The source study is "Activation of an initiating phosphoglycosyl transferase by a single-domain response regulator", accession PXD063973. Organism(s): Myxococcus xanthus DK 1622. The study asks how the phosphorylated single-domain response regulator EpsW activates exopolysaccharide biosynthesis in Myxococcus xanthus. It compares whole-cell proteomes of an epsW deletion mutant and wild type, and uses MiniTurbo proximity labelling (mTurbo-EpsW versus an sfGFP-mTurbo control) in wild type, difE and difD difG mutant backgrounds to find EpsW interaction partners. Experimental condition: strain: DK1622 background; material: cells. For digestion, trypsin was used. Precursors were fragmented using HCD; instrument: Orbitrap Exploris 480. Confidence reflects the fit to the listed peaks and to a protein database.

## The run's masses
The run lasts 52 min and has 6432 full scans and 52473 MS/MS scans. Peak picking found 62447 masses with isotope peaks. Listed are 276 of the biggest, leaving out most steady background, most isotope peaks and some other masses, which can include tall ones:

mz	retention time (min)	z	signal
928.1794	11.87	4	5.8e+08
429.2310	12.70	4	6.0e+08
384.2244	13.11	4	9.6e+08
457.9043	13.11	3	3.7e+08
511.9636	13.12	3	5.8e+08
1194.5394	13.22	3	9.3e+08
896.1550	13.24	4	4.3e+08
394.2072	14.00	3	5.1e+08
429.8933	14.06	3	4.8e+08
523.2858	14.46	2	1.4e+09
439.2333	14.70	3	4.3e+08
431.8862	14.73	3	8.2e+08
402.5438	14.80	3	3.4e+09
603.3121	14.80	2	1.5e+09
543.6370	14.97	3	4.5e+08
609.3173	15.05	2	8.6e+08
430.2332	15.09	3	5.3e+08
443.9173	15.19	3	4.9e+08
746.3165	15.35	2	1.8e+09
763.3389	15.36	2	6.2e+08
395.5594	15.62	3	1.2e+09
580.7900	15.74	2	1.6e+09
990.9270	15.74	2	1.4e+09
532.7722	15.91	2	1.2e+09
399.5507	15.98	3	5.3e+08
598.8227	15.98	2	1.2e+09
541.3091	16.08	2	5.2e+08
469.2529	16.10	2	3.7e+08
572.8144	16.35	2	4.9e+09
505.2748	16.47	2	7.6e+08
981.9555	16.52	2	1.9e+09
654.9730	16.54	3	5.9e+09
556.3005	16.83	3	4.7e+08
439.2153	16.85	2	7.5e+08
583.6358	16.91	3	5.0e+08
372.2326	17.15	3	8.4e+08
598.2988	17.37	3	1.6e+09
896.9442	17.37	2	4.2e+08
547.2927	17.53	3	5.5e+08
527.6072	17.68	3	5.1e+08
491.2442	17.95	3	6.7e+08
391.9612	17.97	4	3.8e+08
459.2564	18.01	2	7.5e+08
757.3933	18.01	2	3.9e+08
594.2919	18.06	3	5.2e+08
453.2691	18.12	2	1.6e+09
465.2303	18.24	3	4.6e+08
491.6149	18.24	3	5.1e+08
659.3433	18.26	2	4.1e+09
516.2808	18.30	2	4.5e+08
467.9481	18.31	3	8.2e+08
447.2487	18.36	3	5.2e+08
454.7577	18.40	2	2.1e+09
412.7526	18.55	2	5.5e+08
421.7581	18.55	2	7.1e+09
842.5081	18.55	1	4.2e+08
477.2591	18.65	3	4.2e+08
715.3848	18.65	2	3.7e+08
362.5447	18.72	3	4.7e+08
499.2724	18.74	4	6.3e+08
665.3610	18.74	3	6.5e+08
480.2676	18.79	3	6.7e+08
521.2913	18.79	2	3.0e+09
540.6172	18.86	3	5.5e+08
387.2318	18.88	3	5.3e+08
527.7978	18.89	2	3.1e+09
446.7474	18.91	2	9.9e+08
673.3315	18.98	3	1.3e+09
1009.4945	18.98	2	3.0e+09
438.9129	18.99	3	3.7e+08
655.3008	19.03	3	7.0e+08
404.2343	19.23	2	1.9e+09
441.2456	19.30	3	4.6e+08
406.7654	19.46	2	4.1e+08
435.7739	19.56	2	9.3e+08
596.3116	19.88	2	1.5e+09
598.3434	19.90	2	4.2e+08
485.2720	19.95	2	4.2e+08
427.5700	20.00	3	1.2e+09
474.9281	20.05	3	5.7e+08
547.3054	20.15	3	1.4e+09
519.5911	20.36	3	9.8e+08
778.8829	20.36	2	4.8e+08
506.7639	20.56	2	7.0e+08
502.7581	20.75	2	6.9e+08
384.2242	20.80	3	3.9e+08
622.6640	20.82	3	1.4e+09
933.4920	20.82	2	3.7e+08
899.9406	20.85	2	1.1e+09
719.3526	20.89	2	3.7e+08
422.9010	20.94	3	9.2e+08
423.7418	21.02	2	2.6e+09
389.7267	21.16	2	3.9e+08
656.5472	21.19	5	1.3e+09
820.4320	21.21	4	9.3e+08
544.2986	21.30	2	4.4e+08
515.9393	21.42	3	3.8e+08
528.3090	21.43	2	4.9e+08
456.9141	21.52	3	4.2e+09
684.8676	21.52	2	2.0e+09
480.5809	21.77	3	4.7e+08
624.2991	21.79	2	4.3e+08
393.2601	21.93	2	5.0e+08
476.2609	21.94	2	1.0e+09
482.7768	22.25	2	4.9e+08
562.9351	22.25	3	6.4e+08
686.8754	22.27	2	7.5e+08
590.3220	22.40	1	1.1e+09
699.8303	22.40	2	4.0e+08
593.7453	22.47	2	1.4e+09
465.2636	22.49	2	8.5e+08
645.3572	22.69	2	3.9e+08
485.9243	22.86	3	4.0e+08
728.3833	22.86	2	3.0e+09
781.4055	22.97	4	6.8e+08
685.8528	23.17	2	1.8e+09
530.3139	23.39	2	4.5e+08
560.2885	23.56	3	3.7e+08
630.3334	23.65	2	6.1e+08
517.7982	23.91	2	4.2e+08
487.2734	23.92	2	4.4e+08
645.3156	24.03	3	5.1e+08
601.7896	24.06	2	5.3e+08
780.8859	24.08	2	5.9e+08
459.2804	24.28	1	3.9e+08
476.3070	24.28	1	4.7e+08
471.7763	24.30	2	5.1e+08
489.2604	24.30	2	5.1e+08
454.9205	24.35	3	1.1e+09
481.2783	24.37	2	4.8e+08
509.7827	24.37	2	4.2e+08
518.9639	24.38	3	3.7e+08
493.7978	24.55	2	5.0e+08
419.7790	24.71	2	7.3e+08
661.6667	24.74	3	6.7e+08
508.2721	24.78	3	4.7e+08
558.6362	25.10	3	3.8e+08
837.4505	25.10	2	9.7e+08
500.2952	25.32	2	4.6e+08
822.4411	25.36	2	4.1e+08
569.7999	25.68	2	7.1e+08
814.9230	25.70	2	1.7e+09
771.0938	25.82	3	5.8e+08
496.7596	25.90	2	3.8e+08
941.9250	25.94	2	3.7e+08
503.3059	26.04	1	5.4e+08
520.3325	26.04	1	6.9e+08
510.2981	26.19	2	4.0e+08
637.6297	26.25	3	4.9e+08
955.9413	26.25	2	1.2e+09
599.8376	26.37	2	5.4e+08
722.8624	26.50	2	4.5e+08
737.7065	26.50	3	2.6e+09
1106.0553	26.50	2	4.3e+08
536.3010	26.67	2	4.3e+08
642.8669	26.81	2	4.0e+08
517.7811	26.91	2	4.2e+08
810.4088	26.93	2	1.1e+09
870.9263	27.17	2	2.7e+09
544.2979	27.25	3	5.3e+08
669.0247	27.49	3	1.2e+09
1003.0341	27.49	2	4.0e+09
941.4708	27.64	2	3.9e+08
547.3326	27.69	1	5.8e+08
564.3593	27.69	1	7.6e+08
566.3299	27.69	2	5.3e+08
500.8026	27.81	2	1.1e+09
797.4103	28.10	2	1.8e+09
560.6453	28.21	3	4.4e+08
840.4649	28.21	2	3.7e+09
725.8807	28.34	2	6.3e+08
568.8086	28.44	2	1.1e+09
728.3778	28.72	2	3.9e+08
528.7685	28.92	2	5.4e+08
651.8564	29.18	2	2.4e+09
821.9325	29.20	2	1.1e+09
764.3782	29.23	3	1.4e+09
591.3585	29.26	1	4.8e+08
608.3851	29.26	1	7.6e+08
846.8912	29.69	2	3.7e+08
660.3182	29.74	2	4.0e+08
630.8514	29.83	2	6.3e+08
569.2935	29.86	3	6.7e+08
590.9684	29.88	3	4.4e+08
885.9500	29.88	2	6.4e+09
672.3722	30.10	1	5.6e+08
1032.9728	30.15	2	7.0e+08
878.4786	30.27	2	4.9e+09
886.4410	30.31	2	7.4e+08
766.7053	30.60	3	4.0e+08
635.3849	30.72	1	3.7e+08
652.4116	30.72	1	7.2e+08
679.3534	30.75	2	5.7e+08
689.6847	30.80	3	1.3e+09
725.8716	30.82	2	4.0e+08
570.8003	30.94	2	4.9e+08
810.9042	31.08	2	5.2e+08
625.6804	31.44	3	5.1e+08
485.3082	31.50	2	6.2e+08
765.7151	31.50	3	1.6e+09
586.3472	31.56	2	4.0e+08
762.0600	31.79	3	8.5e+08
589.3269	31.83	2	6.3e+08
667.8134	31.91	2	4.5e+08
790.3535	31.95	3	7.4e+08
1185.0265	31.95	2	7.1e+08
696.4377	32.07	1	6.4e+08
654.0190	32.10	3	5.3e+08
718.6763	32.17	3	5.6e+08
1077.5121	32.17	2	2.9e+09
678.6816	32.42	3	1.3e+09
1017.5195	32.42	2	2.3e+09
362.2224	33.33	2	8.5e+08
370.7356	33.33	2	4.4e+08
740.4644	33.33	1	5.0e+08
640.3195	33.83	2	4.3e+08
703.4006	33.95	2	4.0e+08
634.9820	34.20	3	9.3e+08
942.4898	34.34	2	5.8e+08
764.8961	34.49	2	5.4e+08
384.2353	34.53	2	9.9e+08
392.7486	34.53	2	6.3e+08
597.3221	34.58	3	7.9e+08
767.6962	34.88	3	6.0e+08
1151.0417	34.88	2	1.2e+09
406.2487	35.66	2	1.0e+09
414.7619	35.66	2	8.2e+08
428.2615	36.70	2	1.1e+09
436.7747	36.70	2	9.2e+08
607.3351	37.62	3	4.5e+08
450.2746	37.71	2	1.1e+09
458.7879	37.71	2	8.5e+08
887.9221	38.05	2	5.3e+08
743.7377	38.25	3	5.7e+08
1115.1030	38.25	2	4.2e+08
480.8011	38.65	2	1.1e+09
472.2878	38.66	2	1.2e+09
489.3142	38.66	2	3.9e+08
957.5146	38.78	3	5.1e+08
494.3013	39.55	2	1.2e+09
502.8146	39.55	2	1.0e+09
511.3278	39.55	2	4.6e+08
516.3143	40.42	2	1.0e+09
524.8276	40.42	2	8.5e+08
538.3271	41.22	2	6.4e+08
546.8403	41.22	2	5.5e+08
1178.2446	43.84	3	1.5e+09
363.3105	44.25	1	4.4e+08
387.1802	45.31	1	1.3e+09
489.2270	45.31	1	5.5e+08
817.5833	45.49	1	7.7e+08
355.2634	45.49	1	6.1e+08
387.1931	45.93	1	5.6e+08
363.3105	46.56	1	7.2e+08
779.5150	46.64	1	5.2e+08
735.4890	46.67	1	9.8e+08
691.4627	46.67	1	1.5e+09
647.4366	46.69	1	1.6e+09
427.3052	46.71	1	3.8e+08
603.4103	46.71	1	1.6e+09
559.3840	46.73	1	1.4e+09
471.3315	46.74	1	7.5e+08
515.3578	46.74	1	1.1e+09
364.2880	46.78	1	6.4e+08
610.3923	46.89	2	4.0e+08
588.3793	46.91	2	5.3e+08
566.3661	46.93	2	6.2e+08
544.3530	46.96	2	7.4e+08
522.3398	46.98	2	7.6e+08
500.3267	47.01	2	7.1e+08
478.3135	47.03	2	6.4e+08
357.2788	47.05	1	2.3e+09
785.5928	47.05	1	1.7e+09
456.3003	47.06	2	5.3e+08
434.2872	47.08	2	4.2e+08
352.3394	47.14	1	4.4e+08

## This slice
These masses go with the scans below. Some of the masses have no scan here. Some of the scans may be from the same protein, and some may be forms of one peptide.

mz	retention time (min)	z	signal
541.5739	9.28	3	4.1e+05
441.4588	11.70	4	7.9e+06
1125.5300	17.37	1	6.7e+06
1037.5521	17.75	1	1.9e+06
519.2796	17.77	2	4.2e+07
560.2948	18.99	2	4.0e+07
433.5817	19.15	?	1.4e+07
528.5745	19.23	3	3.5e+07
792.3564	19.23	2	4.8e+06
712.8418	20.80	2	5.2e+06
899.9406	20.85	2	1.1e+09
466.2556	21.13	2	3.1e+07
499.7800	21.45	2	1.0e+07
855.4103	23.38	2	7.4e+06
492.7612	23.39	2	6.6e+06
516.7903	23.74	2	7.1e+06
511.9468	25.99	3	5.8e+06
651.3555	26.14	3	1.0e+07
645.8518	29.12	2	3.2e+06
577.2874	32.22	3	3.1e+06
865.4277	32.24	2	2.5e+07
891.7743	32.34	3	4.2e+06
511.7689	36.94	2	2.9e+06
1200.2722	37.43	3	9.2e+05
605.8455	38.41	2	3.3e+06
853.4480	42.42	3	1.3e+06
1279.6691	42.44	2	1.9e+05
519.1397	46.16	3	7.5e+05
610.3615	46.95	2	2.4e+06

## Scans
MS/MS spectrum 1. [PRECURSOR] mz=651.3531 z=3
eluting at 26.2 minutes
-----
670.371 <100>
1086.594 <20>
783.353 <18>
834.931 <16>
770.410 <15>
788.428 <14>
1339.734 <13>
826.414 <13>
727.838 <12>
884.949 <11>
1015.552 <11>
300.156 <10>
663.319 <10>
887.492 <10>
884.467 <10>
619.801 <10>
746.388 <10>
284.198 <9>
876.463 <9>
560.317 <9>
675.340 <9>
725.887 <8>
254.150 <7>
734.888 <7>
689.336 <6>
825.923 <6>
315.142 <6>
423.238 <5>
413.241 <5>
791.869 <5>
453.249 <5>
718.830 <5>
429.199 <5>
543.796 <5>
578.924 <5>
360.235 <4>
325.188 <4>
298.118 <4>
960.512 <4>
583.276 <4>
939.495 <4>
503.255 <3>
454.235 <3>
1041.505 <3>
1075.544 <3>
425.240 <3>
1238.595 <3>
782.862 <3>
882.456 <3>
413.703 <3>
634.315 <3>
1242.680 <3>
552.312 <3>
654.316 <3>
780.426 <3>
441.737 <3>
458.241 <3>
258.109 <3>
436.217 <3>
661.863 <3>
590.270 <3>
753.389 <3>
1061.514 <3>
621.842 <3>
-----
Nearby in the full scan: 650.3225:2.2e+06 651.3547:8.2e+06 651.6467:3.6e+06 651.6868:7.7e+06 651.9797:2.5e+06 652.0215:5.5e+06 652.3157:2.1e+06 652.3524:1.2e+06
Explained peaks:
m/z 254.150: PGV internal
m/z 258.109: AEG internal
m/z 284.198: b3
m/z 300.156: VEA internal
m/z 325.188: PGVA internal
m/z 360.235: y3
m/z 413.241: b4
m/z 429.199: VEAE internal
m/z 453.249: PGVAQ internal
m/z 543.796: y10 2+
m/z 552.312: PGVAQV internal
m/z 560.317: y5
m/z 621.842: y12 2+
m/z 661.863: y13-NH3 2+
m/z 670.371: y13 2+
m/z 675.340: y6
m/z 725.887: y14-H2O 2+
m/z 734.888: y14 2+
m/z 770.410: y15 2+
m/z 788.428: y7
m/z 825.923: y16-H2O 2+
m/z 826.414: y16-NH3 2+
m/z 834.931: y16 2+
m/z 884.467: y17 2+
m/z 887.492: y8
m/z 1015.552: y9
m/z 1086.594: y10
m/z 1242.680: y12
m/z 1339.734: y13
Top candidate: ALVEAEPGVAQVLDAEGKR
How sure: 99%
Alternative assignments: none
Source protein: Type I phosphodiesterase/nucleotide pyrophosphatase family protein (MXAN_4303, Q1D4E5)

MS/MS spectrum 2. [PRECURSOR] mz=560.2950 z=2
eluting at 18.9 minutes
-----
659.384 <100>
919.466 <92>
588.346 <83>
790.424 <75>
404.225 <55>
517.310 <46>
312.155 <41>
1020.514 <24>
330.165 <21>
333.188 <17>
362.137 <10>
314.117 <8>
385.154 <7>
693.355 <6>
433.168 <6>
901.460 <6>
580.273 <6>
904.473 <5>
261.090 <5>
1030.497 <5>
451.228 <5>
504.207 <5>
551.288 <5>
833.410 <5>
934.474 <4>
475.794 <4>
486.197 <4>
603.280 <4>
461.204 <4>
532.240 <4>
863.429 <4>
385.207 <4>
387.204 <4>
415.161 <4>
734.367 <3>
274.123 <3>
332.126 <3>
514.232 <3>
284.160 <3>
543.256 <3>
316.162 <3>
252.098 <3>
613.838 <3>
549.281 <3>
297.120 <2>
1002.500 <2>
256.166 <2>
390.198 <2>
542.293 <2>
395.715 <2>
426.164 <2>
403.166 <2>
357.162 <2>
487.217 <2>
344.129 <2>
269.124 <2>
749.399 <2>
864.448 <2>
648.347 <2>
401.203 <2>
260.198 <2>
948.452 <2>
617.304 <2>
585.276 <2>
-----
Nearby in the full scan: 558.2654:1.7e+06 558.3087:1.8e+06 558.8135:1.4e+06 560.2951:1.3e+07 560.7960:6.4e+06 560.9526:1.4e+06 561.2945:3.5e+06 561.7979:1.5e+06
Explained peaks:
m/z 256.166: AAI internal
m/z 261.090: EM internal
m/z 274.123: MAA internal
m/z 312.155: b3-H2O
m/z 314.117: EMA-H2O internal
m/z 316.162: y3-NH3
m/z 330.165: b3
m/z 332.126: EMA internal
m/z 333.188: y3
m/z 344.129: TEM-H2O internal
m/z 362.137: TEM internal
m/z 387.204: MAAI internal
m/z 395.715: y8 2+
m/z 403.166: EMAA internal
m/z 404.225: y4
m/z 451.228: y9-H2O 2+
m/z 461.204: b4
m/z 514.232: b5-H2O
m/z 517.310: y5
m/z 532.240: b5
m/z 551.288: precursor-H2O 2+
m/z 585.276: b6-H2O
m/z 588.346: y6
m/z 603.280: b6
m/z 659.384: y7
m/z 790.424: y8
m/z 901.460: y9-H2O
m/z 919.466: y9
m/z 1002.500: y10-H2O
m/z 1020.514: y10
Top candidate: VTEMAAIASAR
How sure: 99%
Alternative assignments: none
Source protein: Fructose-1,6-bisphosphatase (glpX, Q1D3Z7)

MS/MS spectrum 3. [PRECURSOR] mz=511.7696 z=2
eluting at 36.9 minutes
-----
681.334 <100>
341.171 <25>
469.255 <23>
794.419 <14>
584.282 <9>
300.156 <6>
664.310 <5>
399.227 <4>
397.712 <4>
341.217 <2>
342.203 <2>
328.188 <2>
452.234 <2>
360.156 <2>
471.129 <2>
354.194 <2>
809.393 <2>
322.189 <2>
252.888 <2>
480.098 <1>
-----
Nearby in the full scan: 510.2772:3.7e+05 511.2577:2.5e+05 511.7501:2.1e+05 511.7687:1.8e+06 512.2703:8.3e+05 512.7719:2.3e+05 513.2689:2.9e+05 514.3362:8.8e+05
Explained peaks:
m/z 322.189: y2
m/z 341.171: y5 2+
m/z 342.203: b3
m/z 360.156: PDF internal
m/z 397.712: y6 2+
m/z 452.234: y3-NH3
m/z 469.255: y3
m/z 584.282: y4
m/z 664.310: y5-NH3
m/z 681.334: y5
m/z 794.419: y6
Top candidate: DLLPDFFR
How sure: 99%
Alternative assignments: none
Source protein: Uncharacterized protein (MXAN_2344, Q1D9V9)

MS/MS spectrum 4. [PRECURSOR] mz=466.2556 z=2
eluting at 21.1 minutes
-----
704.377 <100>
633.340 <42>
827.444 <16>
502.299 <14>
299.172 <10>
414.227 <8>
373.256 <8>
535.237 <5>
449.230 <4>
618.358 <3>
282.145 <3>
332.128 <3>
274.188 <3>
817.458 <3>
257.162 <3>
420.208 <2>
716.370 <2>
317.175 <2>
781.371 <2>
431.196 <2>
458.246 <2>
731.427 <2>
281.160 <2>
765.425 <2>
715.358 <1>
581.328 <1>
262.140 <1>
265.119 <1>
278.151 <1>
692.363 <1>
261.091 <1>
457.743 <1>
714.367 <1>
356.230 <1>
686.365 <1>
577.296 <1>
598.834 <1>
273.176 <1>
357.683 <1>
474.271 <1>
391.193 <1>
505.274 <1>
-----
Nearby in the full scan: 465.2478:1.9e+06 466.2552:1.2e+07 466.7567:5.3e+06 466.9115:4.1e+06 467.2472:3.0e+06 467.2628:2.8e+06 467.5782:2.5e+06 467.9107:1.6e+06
Explained peaks:
m/z 257.162: y2-NH3
m/z 261.091: ME internal
m/z 274.188: y2
m/z 281.160: b3-H2O
m/z 282.145: b3-NH3
m/z 299.172: b3
m/z 317.175: y5 2+
m/z 332.128: AME internal
m/z 356.230: y3-NH3
m/z 373.256: y3
m/z 431.196: AMEV internal
m/z 457.743: precursor-NH3 2+
m/z 502.299: y4
m/z 633.340: y5
m/z 686.365: y6-H2O
m/z 704.377: y6
m/z 817.458: y7
Top candidate: NLAMEVVR
How sure: 99%
Alternative assignments: none
Source protein: Fructose-1,6-bisphosphatase (glpX, Q1D3Z7)
Likely also present: YKGGVLFVDSADK/3 at m/z 466.91, with y2 262.140, y4 420.208, b5 505.274, y5 535.237, b6 618.358, b7 765.425, y7 781.371

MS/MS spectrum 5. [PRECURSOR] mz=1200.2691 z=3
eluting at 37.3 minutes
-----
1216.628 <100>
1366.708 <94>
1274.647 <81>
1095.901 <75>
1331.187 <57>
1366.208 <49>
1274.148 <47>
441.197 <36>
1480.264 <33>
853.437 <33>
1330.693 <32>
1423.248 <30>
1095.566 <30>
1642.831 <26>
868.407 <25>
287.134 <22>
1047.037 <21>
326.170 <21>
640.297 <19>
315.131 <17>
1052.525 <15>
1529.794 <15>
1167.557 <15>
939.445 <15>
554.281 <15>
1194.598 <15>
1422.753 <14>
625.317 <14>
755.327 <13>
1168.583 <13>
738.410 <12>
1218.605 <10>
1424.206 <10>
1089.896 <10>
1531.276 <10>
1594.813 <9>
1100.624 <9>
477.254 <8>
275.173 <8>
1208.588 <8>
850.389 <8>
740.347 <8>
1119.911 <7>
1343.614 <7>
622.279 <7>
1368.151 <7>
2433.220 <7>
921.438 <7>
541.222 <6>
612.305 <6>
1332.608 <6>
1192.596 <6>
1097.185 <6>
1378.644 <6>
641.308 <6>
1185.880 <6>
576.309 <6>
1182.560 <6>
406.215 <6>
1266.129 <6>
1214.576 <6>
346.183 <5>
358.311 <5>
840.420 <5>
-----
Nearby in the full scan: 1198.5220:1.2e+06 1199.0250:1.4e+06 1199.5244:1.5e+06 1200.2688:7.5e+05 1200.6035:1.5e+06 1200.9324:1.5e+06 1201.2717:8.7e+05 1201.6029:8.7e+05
Explained peaks:
m/z 275.173: y3
m/z 287.134: a4
m/z 315.131: b4
m/z 326.170: PEV internal
m/z 406.215: y4
m/z 441.197: PEVD internal
m/z 477.254: y5
m/z 541.222: b6
m/z 554.281: PEVDI internal
m/z 576.309: y6
m/z 612.305: a7
m/z 622.279: b7-H2O
m/z 625.317: PEVDIA internal
m/z 640.297: b7
m/z 755.327: b8
m/z 850.389: b9-H2O
m/z 868.407: b9
m/z 921.438: b10-H2O
m/z 939.445: b10
m/z 1047.037: y21 2+
m/z 1052.525: b11
m/z 1100.624: y12
m/z 1167.557: b12
m/z 1194.598: precursor-NH3 3+
m/z 1216.628: y24 2+
m/z 1274.148: y25 2+
m/z 1274.647: y25 2+ isotope
m/z 1330.693: y26 2+
m/z 1331.187: y26 2+ isotope
m/z 1366.208: y27 2+
m/z 1366.708: y27 2+ isotope
m/z 1422.753: y28 2+
m/z 1423.248: y28 2+ isotope
m/z 1480.264: y29 2+
m/z 1529.794: y30 2+
m/z 1642.831: y32 2+
Top candidate: GEGAPEVDIALDPLEGTNLC[Carbamidomethyl]AYGRPGSIAVVAMAGK
How sure: 90%
Alternative assignments: none
Source protein: Fructose-1,6-bisphosphatase (glpX, Q1D3Z7)

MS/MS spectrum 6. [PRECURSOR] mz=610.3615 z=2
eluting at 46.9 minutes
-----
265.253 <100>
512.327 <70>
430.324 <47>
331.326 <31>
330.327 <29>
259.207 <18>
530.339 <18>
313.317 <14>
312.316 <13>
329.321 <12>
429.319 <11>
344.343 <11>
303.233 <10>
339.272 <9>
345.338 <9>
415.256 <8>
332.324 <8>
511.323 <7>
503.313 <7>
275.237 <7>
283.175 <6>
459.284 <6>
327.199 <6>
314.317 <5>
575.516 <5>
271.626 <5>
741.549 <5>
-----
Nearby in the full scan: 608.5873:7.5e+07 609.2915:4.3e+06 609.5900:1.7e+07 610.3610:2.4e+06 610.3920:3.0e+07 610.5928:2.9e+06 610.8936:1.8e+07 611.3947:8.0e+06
Explained peaks: none made
Top candidate: no peptide assigned

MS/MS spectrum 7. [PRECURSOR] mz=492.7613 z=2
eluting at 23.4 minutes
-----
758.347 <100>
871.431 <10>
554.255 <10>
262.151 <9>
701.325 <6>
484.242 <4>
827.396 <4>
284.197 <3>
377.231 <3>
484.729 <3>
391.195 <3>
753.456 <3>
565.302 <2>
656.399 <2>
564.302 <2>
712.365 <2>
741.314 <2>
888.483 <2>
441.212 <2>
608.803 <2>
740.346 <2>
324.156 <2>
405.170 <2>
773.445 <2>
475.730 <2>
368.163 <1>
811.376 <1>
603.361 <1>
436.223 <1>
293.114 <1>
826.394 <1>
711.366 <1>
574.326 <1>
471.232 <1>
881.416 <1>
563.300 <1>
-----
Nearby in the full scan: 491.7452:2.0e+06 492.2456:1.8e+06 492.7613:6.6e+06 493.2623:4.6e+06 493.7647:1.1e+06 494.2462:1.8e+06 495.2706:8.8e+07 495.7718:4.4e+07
Explained peaks:
m/z 262.151: y2
m/z 284.197: b3
m/z 293.114: YE internal
m/z 368.163: GFY internal
m/z 391.195: y3
m/z 436.223: y7 2+
m/z 554.255: y4
m/z 701.325: y5
m/z 741.314: y6-NH3
m/z 758.347: y6
m/z 871.431: y7
Top candidate: LIGFYESR
How sure: 99%
Alternative assignments: none
Source protein: Type I phosphodiesterase/nucleotide pyrophosphatase family protein (MXAN_4303, Q1D4E5)

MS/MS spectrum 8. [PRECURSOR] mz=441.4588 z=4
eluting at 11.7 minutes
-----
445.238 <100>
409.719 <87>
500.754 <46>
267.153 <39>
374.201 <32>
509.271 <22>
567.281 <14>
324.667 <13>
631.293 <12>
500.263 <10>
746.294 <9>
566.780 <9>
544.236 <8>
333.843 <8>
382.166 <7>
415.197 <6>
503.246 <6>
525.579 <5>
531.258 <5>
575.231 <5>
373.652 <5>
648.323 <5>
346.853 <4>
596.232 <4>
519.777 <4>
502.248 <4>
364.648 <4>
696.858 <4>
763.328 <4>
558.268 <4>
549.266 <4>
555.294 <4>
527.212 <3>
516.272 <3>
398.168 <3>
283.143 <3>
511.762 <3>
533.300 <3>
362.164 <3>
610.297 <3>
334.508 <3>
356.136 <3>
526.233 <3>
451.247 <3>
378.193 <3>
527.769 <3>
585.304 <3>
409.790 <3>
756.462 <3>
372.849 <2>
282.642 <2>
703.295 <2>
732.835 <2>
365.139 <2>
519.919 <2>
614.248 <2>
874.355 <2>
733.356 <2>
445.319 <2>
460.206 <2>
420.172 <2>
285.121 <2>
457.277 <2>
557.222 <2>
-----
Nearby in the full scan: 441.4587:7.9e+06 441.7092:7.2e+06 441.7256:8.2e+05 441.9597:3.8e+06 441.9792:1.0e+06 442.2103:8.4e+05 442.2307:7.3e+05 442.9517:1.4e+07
Explained peaks:
m/z 267.153: y4 2+
m/z 283.143: b3-NH3
m/z 324.667: y5 2+
m/z 364.648: b7-H2O 2+
m/z 365.139: b7-NH3 2+
m/z 373.652: b7 2+
m/z 374.201: y6 2+
m/z 378.193: y10 3+
m/z 398.168: b4-NH3
m/z 409.719: y7 2+
m/z 415.197: b4
m/z 445.238: y8 2+
m/z 460.206: KDES internal
m/z 500.263: y9-H2O 2+
m/z 500.754: y9-NH3 2+
m/z 509.271: y9 2+
m/z 516.272: y4-NH3
m/z 526.233: b5-H2O
m/z 527.212: b5-NH3
m/z 531.258: y14 3+
m/z 533.300: y4
m/z 544.236: b5
m/z 558.268: y10-NH3 2+
m/z 566.780: y10 2+
m/z 610.297: y11 2+
m/z 614.248: b6-NH3
m/z 631.293: y5-NH3
m/z 648.323: y5
m/z 746.294: b7
m/z 874.355: b8
Top candidate: GNKDESDQAAVDAMRR
How sure: 99%
Alternative assignments: none
Source protein: Fructose-1,6-bisphosphatase (glpX, Q1D3Z7)

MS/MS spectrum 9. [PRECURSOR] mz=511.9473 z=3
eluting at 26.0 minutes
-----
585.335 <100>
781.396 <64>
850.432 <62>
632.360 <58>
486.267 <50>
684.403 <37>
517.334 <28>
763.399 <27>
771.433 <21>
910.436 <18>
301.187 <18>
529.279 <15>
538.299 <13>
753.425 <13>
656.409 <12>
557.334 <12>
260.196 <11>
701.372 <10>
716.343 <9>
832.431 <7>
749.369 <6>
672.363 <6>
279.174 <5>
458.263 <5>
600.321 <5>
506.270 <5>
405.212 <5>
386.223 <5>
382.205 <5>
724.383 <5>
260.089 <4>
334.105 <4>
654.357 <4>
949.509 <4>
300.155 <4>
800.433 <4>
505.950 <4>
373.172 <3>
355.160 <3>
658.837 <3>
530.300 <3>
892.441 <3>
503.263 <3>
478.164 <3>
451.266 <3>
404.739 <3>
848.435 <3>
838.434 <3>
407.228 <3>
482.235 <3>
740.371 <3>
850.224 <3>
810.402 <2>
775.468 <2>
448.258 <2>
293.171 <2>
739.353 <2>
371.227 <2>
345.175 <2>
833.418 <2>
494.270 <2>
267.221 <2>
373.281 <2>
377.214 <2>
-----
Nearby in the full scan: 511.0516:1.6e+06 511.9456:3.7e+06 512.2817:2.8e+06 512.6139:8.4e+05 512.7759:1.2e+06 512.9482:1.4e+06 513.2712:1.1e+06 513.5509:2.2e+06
Explained peaks:
m/z 260.089: DGS internal
m/z 260.196: y2
m/z 293.171: b5 2+
m/z 334.105: SMD internal
m/z 371.227: GSLL internal
m/z 373.172: DGSL internal
m/z 373.281: y3
m/z 377.214: b7-H2O 2+
m/z 382.205: y7 2+
m/z 386.223: b7 2+
m/z 486.267: b4
m/z 505.950: precursor-H2O 3+
m/z 506.270: precursor-NH3 3+
m/z 517.334: y5
m/z 585.335: b5
m/z 632.360: y6
m/z 656.409: a6
m/z 684.403: b6
m/z 753.425: b7-H2O
m/z 763.399: y7
m/z 771.433: b7
m/z 832.431: y8-H2O
m/z 850.432: y8
m/z 949.509: y9
Top candidate: SRLEVVSMDGSLLK
How sure: 99%
Alternative assignments: none
Source protein: Type I phosphodiesterase/nucleotide pyrophosphatase family protein (MXAN_4303, Q1D4E5)

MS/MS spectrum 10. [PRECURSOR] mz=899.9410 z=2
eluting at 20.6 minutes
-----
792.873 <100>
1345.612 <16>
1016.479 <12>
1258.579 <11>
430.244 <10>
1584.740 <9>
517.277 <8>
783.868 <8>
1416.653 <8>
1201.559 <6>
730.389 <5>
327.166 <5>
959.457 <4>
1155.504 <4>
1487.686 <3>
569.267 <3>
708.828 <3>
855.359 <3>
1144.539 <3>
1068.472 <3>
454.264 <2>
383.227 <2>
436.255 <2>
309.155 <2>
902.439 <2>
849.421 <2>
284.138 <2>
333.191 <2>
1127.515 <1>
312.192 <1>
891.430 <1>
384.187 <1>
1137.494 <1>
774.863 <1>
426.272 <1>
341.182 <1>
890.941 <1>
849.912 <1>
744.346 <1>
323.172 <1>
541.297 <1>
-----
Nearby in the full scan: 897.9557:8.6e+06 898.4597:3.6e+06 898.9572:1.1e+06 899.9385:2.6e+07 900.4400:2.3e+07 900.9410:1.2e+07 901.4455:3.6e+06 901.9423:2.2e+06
Explained peaks: none made
Top candidate: unidentified
Seems to contain ions of: TLPAASGGQGGGNGGVSPWK/2 at m/z 899.45, with b3 312.192, y2 333.191, b4 383.227, y3 430.244, b5 454.264, y4 517.277, b6 541.297, y7 730.389

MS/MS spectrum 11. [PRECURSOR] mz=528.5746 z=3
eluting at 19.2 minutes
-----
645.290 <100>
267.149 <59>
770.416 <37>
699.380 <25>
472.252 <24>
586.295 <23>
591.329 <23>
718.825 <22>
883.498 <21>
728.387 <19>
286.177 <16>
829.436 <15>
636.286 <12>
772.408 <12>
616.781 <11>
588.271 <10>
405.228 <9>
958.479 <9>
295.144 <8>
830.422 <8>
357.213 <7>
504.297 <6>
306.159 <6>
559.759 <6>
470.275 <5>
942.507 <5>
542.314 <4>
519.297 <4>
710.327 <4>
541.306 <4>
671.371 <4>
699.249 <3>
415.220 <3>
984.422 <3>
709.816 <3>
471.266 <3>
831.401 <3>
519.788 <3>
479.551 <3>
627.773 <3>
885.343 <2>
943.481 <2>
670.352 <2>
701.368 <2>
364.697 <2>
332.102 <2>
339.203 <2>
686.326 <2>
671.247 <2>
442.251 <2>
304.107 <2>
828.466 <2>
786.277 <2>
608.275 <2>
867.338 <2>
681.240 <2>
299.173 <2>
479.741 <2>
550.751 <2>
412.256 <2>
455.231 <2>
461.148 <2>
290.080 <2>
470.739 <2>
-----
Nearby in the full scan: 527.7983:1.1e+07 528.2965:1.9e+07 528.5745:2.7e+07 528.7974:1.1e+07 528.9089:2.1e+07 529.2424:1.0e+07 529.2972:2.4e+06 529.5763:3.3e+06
Explained peaks:
m/z 267.149: a2
m/z 286.177: SVV internal
m/z 290.080: C[Carbamidomethyl]E internal
m/z 295.144: b2
m/z 306.159: y2
m/z 332.102: GGGC[Carbamidomethyl] internal
m/z 364.697: y6 2+
m/z 405.228: y3
m/z 415.220: y7 2+
m/z 470.739: y8-H2O 2+
m/z 479.551: y13 3+
m/z 479.741: y8 2+
m/z 504.297: y4
m/z 550.751: y9-H2O 2+
m/z 559.759: y9 2+
m/z 588.271: y10 2+
m/z 591.329: y5
m/z 616.781: y11 2+
m/z 636.286: y12-H2O 2+
m/z 645.290: y12 2+
m/z 709.816: y13-H2O 2+
m/z 718.825: y13 2+
m/z 728.387: y6
m/z 829.436: y7
m/z 958.479: y8
Top candidate: FFGGGC[Carbamidomethyl]ETHSVVMR
How sure: 99%
Alternative assignments: none
Source protein: Fructose-1,6-bisphosphatase (glpX, Q1D3Z7)

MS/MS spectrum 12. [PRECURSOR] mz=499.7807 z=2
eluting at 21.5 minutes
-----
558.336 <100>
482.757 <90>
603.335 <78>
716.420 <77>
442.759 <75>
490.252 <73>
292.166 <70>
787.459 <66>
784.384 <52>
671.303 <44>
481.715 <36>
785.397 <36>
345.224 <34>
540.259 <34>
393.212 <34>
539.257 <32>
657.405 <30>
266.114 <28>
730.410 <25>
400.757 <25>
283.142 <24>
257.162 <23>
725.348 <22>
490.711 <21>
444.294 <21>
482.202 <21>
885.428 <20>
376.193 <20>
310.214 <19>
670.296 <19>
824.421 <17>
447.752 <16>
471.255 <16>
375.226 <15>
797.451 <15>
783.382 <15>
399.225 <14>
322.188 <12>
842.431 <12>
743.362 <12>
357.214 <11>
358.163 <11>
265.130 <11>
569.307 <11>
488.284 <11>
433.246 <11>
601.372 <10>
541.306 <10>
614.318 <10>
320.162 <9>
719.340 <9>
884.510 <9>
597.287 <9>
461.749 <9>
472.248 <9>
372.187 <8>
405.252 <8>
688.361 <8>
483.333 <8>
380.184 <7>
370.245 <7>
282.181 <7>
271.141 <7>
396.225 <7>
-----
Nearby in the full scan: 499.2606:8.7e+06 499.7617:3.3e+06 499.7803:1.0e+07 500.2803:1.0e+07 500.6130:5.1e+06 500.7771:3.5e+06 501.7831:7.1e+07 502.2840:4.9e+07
Explained peaks:
m/z 265.130: b3-H2O
m/z 266.114: b3-NH3
m/z 282.181: PAL internal
m/z 283.142: b3
m/z 357.214: y3-H2O
m/z 358.163: LDE internal
m/z 375.226: y3
m/z 396.225: b4
m/z 442.759: y8 2+
m/z 490.252: y4
m/z 603.335: y5
m/z 716.420: y6
m/z 787.459: y7
m/z 884.510: y8
Top candidate: NPALLDEVK
How sure: 99%
Alternative assignments: none
Source protein: Type I phosphodiesterase/nucleotide pyrophosphatase family protein (MXAN_4303, Q1D4E5)
Likely also present: LTLMYGGSR/2 at m/z 499.26, with y4 376.193, y5 539.257, y6 670.296, y7 783.382

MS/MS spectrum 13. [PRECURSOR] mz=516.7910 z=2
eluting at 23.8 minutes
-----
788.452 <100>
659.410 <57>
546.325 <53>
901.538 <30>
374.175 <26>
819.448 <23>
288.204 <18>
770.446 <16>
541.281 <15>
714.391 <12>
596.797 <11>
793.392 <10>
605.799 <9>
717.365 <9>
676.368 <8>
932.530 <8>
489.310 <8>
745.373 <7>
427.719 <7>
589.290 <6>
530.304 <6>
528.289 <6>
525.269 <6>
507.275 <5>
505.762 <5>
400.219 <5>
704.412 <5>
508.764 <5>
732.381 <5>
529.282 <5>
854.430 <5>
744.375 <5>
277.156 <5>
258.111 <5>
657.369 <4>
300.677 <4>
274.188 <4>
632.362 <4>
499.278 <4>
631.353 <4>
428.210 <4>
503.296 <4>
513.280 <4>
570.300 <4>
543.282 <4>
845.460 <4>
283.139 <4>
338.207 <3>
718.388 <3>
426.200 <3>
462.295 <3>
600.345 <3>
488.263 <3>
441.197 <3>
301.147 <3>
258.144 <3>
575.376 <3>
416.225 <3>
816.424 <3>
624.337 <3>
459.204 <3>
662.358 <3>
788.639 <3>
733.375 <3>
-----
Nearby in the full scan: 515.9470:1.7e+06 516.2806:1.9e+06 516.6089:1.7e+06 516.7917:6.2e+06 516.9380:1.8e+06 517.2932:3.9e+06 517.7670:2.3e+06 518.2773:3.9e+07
Explained peaks:
m/z 374.175: b3
m/z 546.325: y6
m/z 659.410: y7
m/z 770.446: y8-H2O
m/z 788.452: y8
m/z 901.538: y9
Top candidate: MLELGGSVVK
How sure: 99%
Alternative assignments: none
Source protein: Type I phosphodiesterase/nucleotide pyrophosphatase family protein (MXAN_4303, Q1D4E5)
Likely also present: LYVSEQLGGPSQLR/3 at m/z 516.28, with b2 277.156, y2 288.204, y4 503.296, y5 600.345, y6 657.369, y7 714.391

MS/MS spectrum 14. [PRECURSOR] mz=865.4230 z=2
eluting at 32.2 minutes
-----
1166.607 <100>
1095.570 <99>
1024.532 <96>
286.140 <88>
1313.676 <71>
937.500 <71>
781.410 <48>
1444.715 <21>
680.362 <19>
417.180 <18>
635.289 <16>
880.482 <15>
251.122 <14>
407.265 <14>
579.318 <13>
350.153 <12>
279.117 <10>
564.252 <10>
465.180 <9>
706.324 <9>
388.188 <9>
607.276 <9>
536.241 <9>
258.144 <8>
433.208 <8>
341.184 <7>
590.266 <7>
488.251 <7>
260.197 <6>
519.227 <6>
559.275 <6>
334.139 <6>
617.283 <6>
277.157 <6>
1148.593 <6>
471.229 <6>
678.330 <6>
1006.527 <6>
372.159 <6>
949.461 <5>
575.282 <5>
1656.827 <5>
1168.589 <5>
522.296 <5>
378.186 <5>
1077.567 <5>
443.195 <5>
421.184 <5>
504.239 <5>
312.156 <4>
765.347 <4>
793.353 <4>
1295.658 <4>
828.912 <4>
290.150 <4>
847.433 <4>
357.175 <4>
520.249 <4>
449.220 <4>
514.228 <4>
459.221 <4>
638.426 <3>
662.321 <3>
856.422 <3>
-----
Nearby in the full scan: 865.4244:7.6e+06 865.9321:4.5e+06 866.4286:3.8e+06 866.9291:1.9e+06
Explained peaks:
m/z 251.122: MF-CO internal
m/z 258.144: a3
m/z 260.197: y2
m/z 279.117: MF internal
m/z 286.140: b3
m/z 290.150: FAA internal
m/z 350.153: MFA internal
m/z 378.186: VMF internal
m/z 407.265: y3
m/z 417.180: b4
m/z 433.208: GDFL internal
m/z 449.220: VMFA internal
m/z 522.296: y4
m/z 564.252: b5
m/z 579.318: y5
m/z 635.289: b6
m/z 678.330: a7
m/z 680.362: y6
m/z 706.324: b7
m/z 781.410: y7
m/z 793.353: b8
m/z 856.422: precursor-H2O 2+
m/z 880.482: y8
m/z 937.500: y9
m/z 1006.527: y10-H2O
m/z 1024.532: y10
m/z 1077.567: y11-H2O
m/z 1095.570: y11
m/z 1148.593: y12-H2O
m/z 1166.607: y12
m/z 1295.658: y13-H2O
m/z 1313.676: y13
m/z 1444.715: y14
Top candidate: GEVMFAASGVTTGDFLK
How sure: 99%
Alternative assignments: none
Source protein: Fructose-1,6-bisphosphatase (glpX, Q1D3Z7)

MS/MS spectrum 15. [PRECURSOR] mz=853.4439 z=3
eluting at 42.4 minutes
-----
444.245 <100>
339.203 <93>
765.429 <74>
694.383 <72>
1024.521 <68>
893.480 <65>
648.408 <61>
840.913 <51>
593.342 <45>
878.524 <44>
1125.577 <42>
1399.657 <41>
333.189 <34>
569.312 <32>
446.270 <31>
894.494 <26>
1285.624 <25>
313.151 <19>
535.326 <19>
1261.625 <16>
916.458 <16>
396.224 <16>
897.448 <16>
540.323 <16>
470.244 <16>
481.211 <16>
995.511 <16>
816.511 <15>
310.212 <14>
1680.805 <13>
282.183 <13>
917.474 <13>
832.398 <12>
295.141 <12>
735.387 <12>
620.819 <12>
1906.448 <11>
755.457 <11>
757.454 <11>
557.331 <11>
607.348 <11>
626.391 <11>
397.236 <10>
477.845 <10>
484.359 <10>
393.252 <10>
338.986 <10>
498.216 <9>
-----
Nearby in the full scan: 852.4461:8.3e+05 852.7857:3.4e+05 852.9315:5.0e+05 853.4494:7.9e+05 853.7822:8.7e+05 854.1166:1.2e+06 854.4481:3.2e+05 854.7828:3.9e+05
Explained peaks:
m/z 282.183: LPA internal
m/z 310.212: VPL internal
m/z 333.189: y3
m/z 339.203: PLQ internal
m/z 396.224: PALN internal
m/z 446.270: y4
m/z 535.326: PLQPV internal
m/z 569.312: b5
m/z 593.342: y5
m/z 648.408: PLQPVL internal
m/z 694.383: y6
m/z 765.429: b7
m/z 832.398: y15-NH3 2+
m/z 840.913: y15 2+
m/z 878.524: b8
m/z 893.480: y8
m/z 897.448: y16 2+
m/z 995.511: y18 2+
m/z 1024.521: y9
m/z 1125.577: y10
m/z 1285.624: y11
m/z 1399.657: y12
m/z 1680.805: y15
Top candidate: MVPLQPVLPALNC[Carbamidomethyl]TMQATFLTGR
How sure: 99%
Alternative assignments: none
Source protein: Type I phosphodiesterase/nucleotide pyrophosphatase family protein (MXAN_4303, Q1D4E5)

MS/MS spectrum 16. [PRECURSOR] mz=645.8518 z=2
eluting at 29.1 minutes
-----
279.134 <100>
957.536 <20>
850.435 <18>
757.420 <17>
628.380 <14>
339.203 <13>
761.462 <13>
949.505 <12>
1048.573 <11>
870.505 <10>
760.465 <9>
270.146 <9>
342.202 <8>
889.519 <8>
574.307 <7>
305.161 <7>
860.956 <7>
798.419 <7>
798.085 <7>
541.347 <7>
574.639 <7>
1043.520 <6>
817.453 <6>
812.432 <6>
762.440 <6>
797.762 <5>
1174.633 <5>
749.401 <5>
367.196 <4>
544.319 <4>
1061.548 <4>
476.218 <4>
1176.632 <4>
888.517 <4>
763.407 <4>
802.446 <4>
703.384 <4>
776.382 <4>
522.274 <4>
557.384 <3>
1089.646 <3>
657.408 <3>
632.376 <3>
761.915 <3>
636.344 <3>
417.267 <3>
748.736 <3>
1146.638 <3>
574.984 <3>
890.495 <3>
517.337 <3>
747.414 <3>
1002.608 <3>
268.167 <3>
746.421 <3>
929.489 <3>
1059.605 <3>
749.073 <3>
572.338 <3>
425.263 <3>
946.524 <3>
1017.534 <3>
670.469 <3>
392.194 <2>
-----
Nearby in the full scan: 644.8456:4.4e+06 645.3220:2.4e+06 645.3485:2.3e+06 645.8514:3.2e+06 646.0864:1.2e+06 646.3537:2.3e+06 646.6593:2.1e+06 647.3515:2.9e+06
Against scan 9, this peptide measures about 243.13 Da lighter. Shared peaks include that scan's y5, y7, y8 and y9. Moved by the same mass: that scan's b5 to 342.202 (b3 here).
Explained peaks:
m/z 342.202: b3
m/z 517.337: y5
m/z 763.407: y7
m/z 850.435: y8
m/z 949.505: y9
m/z 1048.573: y10
Top candidate: LEVVSMDGSLLK
How sure: 90%
Alternative assignments: none
Source protein: Type I phosphodiesterase/nucleotide pyrophosphatase family protein (MXAN_4303, Q1D4E5)

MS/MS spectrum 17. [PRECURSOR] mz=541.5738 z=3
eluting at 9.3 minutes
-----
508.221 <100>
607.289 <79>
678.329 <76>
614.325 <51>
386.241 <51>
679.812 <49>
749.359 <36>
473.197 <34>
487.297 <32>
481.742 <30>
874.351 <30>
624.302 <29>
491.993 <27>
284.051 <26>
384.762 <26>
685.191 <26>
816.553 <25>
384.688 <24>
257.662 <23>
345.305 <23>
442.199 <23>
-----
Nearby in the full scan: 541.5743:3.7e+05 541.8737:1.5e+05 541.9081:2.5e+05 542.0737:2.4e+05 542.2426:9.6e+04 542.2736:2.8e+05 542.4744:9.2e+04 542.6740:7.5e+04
Explained peaks:
m/z 473.197: b9 2+
m/z 508.221: y4
m/z 607.289: y5
m/z 614.325: y6-CH4SO
m/z 678.329: y6
m/z 749.359: y7
m/z 874.351: b8
Top candidate: GNKDESDQAAVDAM[Oxidation]R
How sure: 90%
Alternative assignments: none
Source protein: Fructose-1,6-bisphosphatase (glpX, Q1D3Z7)

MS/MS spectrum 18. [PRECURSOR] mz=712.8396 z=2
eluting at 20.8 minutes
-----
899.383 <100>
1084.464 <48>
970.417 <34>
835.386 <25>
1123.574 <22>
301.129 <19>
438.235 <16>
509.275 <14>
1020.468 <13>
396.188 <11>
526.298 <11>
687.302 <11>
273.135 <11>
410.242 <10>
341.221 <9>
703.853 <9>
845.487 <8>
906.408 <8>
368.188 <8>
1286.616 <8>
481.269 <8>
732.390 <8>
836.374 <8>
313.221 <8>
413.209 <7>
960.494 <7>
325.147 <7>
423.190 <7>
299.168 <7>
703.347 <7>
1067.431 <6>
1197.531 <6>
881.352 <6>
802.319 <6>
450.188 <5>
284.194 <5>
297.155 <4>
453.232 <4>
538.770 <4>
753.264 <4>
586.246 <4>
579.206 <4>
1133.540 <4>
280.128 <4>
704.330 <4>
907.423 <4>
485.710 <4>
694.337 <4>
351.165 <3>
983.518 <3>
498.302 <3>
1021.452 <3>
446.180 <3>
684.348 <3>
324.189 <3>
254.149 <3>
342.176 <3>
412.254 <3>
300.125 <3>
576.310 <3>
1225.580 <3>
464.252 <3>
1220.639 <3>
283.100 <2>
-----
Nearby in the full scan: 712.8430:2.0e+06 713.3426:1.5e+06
Explained peaks:
m/z 284.194: GLL internal
m/z 299.168: LNA internal
m/z 313.221: a4
m/z 341.221: b4
m/z 412.254: LLNA internal
m/z 423.190: y3
m/z 438.235: b5-NH3
m/z 450.188: y7 2+
m/z 485.710: y8 2+
m/z 498.302: a6
m/z 509.275: b6-NH3
m/z 526.298: b6
m/z 586.246: y4
m/z 687.302: y5
m/z 704.330: precursor-NH3 2+
m/z 802.319: y6
m/z 835.386: y7-CH4SO
m/z 899.383: y7
m/z 970.417: y8
m/z 1067.431: y9-NH3
m/z 1084.464: y9
m/z 1133.540: y10-CH4SO
m/z 1197.531: y10
Top candidate: GGLLNAPDTYM[Oxidation]EK
How sure: 99%
Alternative assignments: none
Source protein: Fructose-1,6-bisphosphatase (glpX, Q1D3Z7)

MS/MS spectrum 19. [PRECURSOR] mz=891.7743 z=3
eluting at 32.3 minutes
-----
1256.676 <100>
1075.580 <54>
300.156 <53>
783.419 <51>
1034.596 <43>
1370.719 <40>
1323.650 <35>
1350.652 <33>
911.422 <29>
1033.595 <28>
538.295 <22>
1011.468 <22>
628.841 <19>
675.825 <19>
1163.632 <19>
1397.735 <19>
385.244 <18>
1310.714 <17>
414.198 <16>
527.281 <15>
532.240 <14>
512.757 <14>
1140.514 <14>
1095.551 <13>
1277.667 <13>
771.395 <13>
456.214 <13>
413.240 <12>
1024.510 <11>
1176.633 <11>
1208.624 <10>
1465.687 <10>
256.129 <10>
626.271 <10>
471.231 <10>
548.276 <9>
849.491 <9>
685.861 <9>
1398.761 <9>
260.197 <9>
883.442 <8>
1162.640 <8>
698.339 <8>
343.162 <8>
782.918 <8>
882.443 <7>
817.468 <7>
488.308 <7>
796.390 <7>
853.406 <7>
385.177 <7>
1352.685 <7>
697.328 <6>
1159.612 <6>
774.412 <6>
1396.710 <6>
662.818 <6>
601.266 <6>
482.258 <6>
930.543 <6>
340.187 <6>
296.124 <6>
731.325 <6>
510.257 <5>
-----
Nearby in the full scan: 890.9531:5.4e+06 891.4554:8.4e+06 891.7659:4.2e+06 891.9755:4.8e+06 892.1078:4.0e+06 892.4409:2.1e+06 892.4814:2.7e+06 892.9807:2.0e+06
Explained peaks:
m/z 300.156: DIA internal
m/z 340.187: PLE internal
m/z 413.240: DIAL internal
m/z 456.214: b9 2+
m/z 471.231: b5
m/z 512.757: b10 2+
m/z 548.276: b11 2+
m/z 626.271: y5
m/z 675.825: y12 2+
m/z 697.328: b7
m/z 796.390: b8
m/z 853.406: y7
m/z 911.422: b9
m/z 1011.468: y9
m/z 1024.510: b10
m/z 1095.551: b11
m/z 1140.514: y10
m/z 1208.624: b12
m/z 1323.650: b13
m/z 1350.652: y12
m/z 1465.687: y13
Top candidate: RGEGAPEVDIALDPLEGTNLC[Carbamidomethyl]AYGR
How sure: 90%
Alternative assignments: none
Source protein: Fructose-1,6-bisphosphatase (glpX, Q1D3Z7)

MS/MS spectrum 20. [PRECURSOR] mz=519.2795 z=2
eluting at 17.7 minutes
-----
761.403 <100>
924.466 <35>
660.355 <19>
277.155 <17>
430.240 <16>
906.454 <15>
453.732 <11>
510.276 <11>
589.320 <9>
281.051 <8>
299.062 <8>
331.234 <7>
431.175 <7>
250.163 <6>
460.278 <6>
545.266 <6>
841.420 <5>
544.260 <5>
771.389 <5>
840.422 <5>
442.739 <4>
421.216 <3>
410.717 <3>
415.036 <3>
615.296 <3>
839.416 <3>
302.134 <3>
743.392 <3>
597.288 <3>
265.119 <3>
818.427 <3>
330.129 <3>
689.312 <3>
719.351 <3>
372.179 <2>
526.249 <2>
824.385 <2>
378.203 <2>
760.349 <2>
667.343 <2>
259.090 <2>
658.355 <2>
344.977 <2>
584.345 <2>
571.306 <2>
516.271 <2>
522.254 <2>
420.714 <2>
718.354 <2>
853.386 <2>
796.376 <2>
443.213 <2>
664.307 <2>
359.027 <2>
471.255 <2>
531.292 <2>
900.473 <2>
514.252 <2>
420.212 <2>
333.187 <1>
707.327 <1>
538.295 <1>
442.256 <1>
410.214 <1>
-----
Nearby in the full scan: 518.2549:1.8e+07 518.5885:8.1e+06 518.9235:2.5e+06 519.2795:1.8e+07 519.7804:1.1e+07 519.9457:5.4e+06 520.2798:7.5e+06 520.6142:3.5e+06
Explained peaks:
m/z 259.090: EE internal
m/z 265.119: YT internal
m/z 277.155: b2
m/z 302.134: TAE internal
m/z 330.129: AEE internal
m/z 331.234: y3
m/z 372.179: EEL internal
m/z 378.203: b3
m/z 431.175: TAEE internal
m/z 443.213: AEEL internal
m/z 453.732: y8-H2O 2+
m/z 460.278: y4
m/z 510.276: precursor-H2O 2+
m/z 571.306: y5-H2O
m/z 589.320: y5
m/z 660.355: y6
m/z 689.312: b6-H2O
m/z 707.327: b6
m/z 743.392: y7-H2O
m/z 761.403: y7
m/z 906.454: y8-H2O
m/z 924.466: y8
Top candidate: IYTAEELAK
How sure: 99%
Alternative assignments: none
Source protein: Fructose-1,6-bisphosphatase (glpX, Q1D3Z7)
Likely also present: GKDVALTTNIDPSAR/3 at m/z 519.95, with y3 333.187, y4 430.240, b5 471.255, y5 545.266, y6 658.355, b9 900.473

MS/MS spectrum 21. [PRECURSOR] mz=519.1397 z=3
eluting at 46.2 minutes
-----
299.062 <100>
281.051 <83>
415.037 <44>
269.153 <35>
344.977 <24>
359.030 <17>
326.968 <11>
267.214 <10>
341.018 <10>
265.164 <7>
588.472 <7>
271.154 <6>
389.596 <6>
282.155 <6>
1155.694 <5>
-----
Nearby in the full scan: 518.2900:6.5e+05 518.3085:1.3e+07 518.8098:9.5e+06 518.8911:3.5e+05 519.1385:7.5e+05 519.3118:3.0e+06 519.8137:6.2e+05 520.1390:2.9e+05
Explained peaks: none made
Top candidate: no reliable match

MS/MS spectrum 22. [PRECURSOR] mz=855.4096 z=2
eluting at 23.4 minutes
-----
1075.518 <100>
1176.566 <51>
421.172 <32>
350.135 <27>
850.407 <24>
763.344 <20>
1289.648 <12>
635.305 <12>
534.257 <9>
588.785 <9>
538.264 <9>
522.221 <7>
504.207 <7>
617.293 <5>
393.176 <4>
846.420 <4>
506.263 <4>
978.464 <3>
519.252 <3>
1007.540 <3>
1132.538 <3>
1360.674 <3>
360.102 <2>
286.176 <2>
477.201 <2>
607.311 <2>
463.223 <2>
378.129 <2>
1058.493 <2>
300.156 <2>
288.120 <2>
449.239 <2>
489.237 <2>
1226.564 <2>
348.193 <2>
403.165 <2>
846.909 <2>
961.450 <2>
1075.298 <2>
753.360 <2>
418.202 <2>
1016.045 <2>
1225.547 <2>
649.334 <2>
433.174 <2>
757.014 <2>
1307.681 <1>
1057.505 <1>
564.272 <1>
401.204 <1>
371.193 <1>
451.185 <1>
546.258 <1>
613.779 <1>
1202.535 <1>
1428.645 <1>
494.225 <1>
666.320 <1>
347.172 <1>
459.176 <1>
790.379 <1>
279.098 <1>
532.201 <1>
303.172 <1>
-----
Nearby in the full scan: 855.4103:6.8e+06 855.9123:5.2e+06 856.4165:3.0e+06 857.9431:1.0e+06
Explained peaks:
m/z 279.098: DY internal
m/z 286.176: AIT internal
m/z 288.120: TAD internal
m/z 347.172: y3
m/z 348.193: YAI internal
m/z 350.135: b3
m/z 393.176: a4
m/z 403.165: b4-H2O
m/z 418.202: y4
m/z 421.172: b4
m/z 449.239: YAIT internal
m/z 463.223: DYAI internal
m/z 506.263: a5
m/z 519.252: y5
m/z 534.257: b5
m/z 538.264: y10 2+
m/z 588.785: y11 2+
m/z 607.311: a6
m/z 617.293: b6-H2O
m/z 635.305: b6
m/z 666.320: y6
m/z 753.360: y7
m/z 850.407: y8
m/z 978.464: y9
m/z 1057.505: y10-H2O
m/z 1058.493: y10-NH3
m/z 1075.518: y10
m/z 1176.566: y11
m/z 1289.648: y12
m/z 1360.674: y13
Top candidate: ADYAITPQPSFTADGR
How sure: 99%
Alternative assignments: none
Source protein: Type I phosphodiesterase/nucleotide pyrophosphatase family protein (MXAN_4303, Q1D4E5)

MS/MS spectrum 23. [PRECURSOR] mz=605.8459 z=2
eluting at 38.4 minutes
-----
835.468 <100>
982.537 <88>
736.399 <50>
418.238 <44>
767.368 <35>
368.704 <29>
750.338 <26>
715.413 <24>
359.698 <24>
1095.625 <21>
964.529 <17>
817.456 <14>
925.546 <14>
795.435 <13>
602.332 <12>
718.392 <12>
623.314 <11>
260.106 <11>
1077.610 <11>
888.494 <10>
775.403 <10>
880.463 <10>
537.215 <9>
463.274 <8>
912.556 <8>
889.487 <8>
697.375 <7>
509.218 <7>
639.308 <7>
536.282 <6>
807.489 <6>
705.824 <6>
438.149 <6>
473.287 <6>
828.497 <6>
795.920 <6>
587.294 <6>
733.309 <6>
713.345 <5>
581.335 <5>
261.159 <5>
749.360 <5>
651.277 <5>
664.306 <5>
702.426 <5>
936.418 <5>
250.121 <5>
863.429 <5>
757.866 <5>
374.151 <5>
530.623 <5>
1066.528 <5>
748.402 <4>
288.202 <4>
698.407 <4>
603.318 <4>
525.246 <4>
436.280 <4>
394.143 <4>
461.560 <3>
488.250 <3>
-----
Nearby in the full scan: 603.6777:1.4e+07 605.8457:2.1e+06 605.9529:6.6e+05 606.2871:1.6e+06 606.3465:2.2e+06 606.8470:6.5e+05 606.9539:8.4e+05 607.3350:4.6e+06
Explained peaks:
m/z 261.159: FL internal
m/z 359.698: b7-H2O 2+
m/z 368.704: b7 2+
m/z 418.238: b8 2+
m/z 536.282: b5
m/z 623.314: b6
m/z 718.392: b7-H2O
m/z 736.399: b7
m/z 817.456: b8-H2O
m/z 835.468: b8
m/z 964.529: b9-H2O
m/z 982.537: b9
m/z 1077.610: b10-H2O
m/z 1095.625: b10
Top candidate: HSPTLSLVFLP
How sure: 99%
Alternative assignments: none
Source protein: Type I phosphodiesterase/nucleotide pyrophosphatase family protein (MXAN_4303, Q1D4E5)

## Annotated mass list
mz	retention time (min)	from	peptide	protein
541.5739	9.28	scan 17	GNKDESDQAAVDAM[Oxidation]R	glpX
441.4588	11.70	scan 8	GNKDESDQAAVDAMRR	glpX
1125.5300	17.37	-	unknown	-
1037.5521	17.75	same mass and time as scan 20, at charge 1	IYTAEELAK	glpX
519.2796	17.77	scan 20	IYTAEELAK	glpX
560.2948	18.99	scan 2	VTEMAAIASAR	glpX
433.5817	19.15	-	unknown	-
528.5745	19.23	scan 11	FFGGGC[Carbamidomethyl]ETHSVVMR	glpX
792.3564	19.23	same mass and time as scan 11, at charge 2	FFGGGC[Carbamidomethyl]ETHSVVMR	glpX
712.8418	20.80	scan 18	GGLLNAPDTYM[Oxidation]EK	glpX
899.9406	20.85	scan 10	unknown	-
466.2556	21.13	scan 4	NLAMEVVR	glpX
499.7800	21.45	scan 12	NPALLDEVK	Type I phosphodiesterase/nucleotide pyrophosphatase family protein (Q1D4E5)
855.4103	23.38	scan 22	ADYAITPQPSFTADGR	Type I phosphodiesterase/nucleotide pyrophosphatase family protein (Q1D4E5)
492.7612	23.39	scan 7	LIGFYESR	Type I phosphodiesterase/nucleotide pyrophosphatase family protein (Q1D4E5)
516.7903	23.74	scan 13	MLELGGSVVK	Type I phosphodiesterase/nucleotide pyrophosphatase family protein (Q1D4E5)
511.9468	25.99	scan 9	SRLEVVSMDGSLLK	Type I phosphodiesterase/nucleotide pyrophosphatase family protein (Q1D4E5)
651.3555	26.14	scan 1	ALVEAEPGVAQVLDAEGKR	Type I phosphodiesterase/nucleotide pyrophosphatase family protein (Q1D4E5)
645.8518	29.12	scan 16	LEVVSMDGSLLK	Type I phosphodiesterase/nucleotide pyrophosphatase family protein (Q1D4E5)
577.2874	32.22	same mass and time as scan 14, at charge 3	GEVMFAASGVTTGDFLK	glpX
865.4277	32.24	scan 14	GEVMFAASGVTTGDFLK	glpX
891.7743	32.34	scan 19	RGEGAPEVDIALDPLEGTNLC[Carbamidomethyl]AYGR	glpX
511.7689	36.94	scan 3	DLLPDFFR	Uncharacterized protein (Q1D9V9)
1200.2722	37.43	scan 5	GEGAPEVDIALDPLEGTNLC[Carbamidomethyl]AYGRPGSIAVVAMAGK	glpX
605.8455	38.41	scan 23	HSPTLSLVFLP	Type I phosphodiesterase/nucleotide pyrophosphatase family protein (Q1D4E5)
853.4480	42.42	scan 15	MVPLQPVLPALNC[Carbamidomethyl]TMQATFLTGR	Type I phosphodiesterase/nucleotide pyrophosphatase family protein (Q1D4E5)
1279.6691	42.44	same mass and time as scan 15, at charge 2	MVPLQPVLPALNC[Carbamidomethyl]TMQATFLTGR	Type I phosphodiesterase/nucleotide pyrophosphatase family protein (Q1D4E5)
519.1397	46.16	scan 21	unknown	-
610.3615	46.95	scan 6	unknown	-

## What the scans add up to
- Scans 1, 7, 9, 12, 13, 15, 16, 22 and 23: 9 peptides of Type I phosphodiesterase/nucleotide pyrophosphatase family protein (MXAN_4303, Q1D4E5). These scans cover residues 33-55, 116-131, 183-193, 223-230, 294-321, 384-393 and 400-413 of its 461 residues.
- Scans 2, 4, 5, 8, 11, 14, 17, 18, 19 and 20: 10 peptides of Fructose-1,6-bisphosphatase (glpX, Q1D3Z7). These scans cover residues 4-22, 27-42, 75-124, 256-281 and 285-298 of its 321 residues.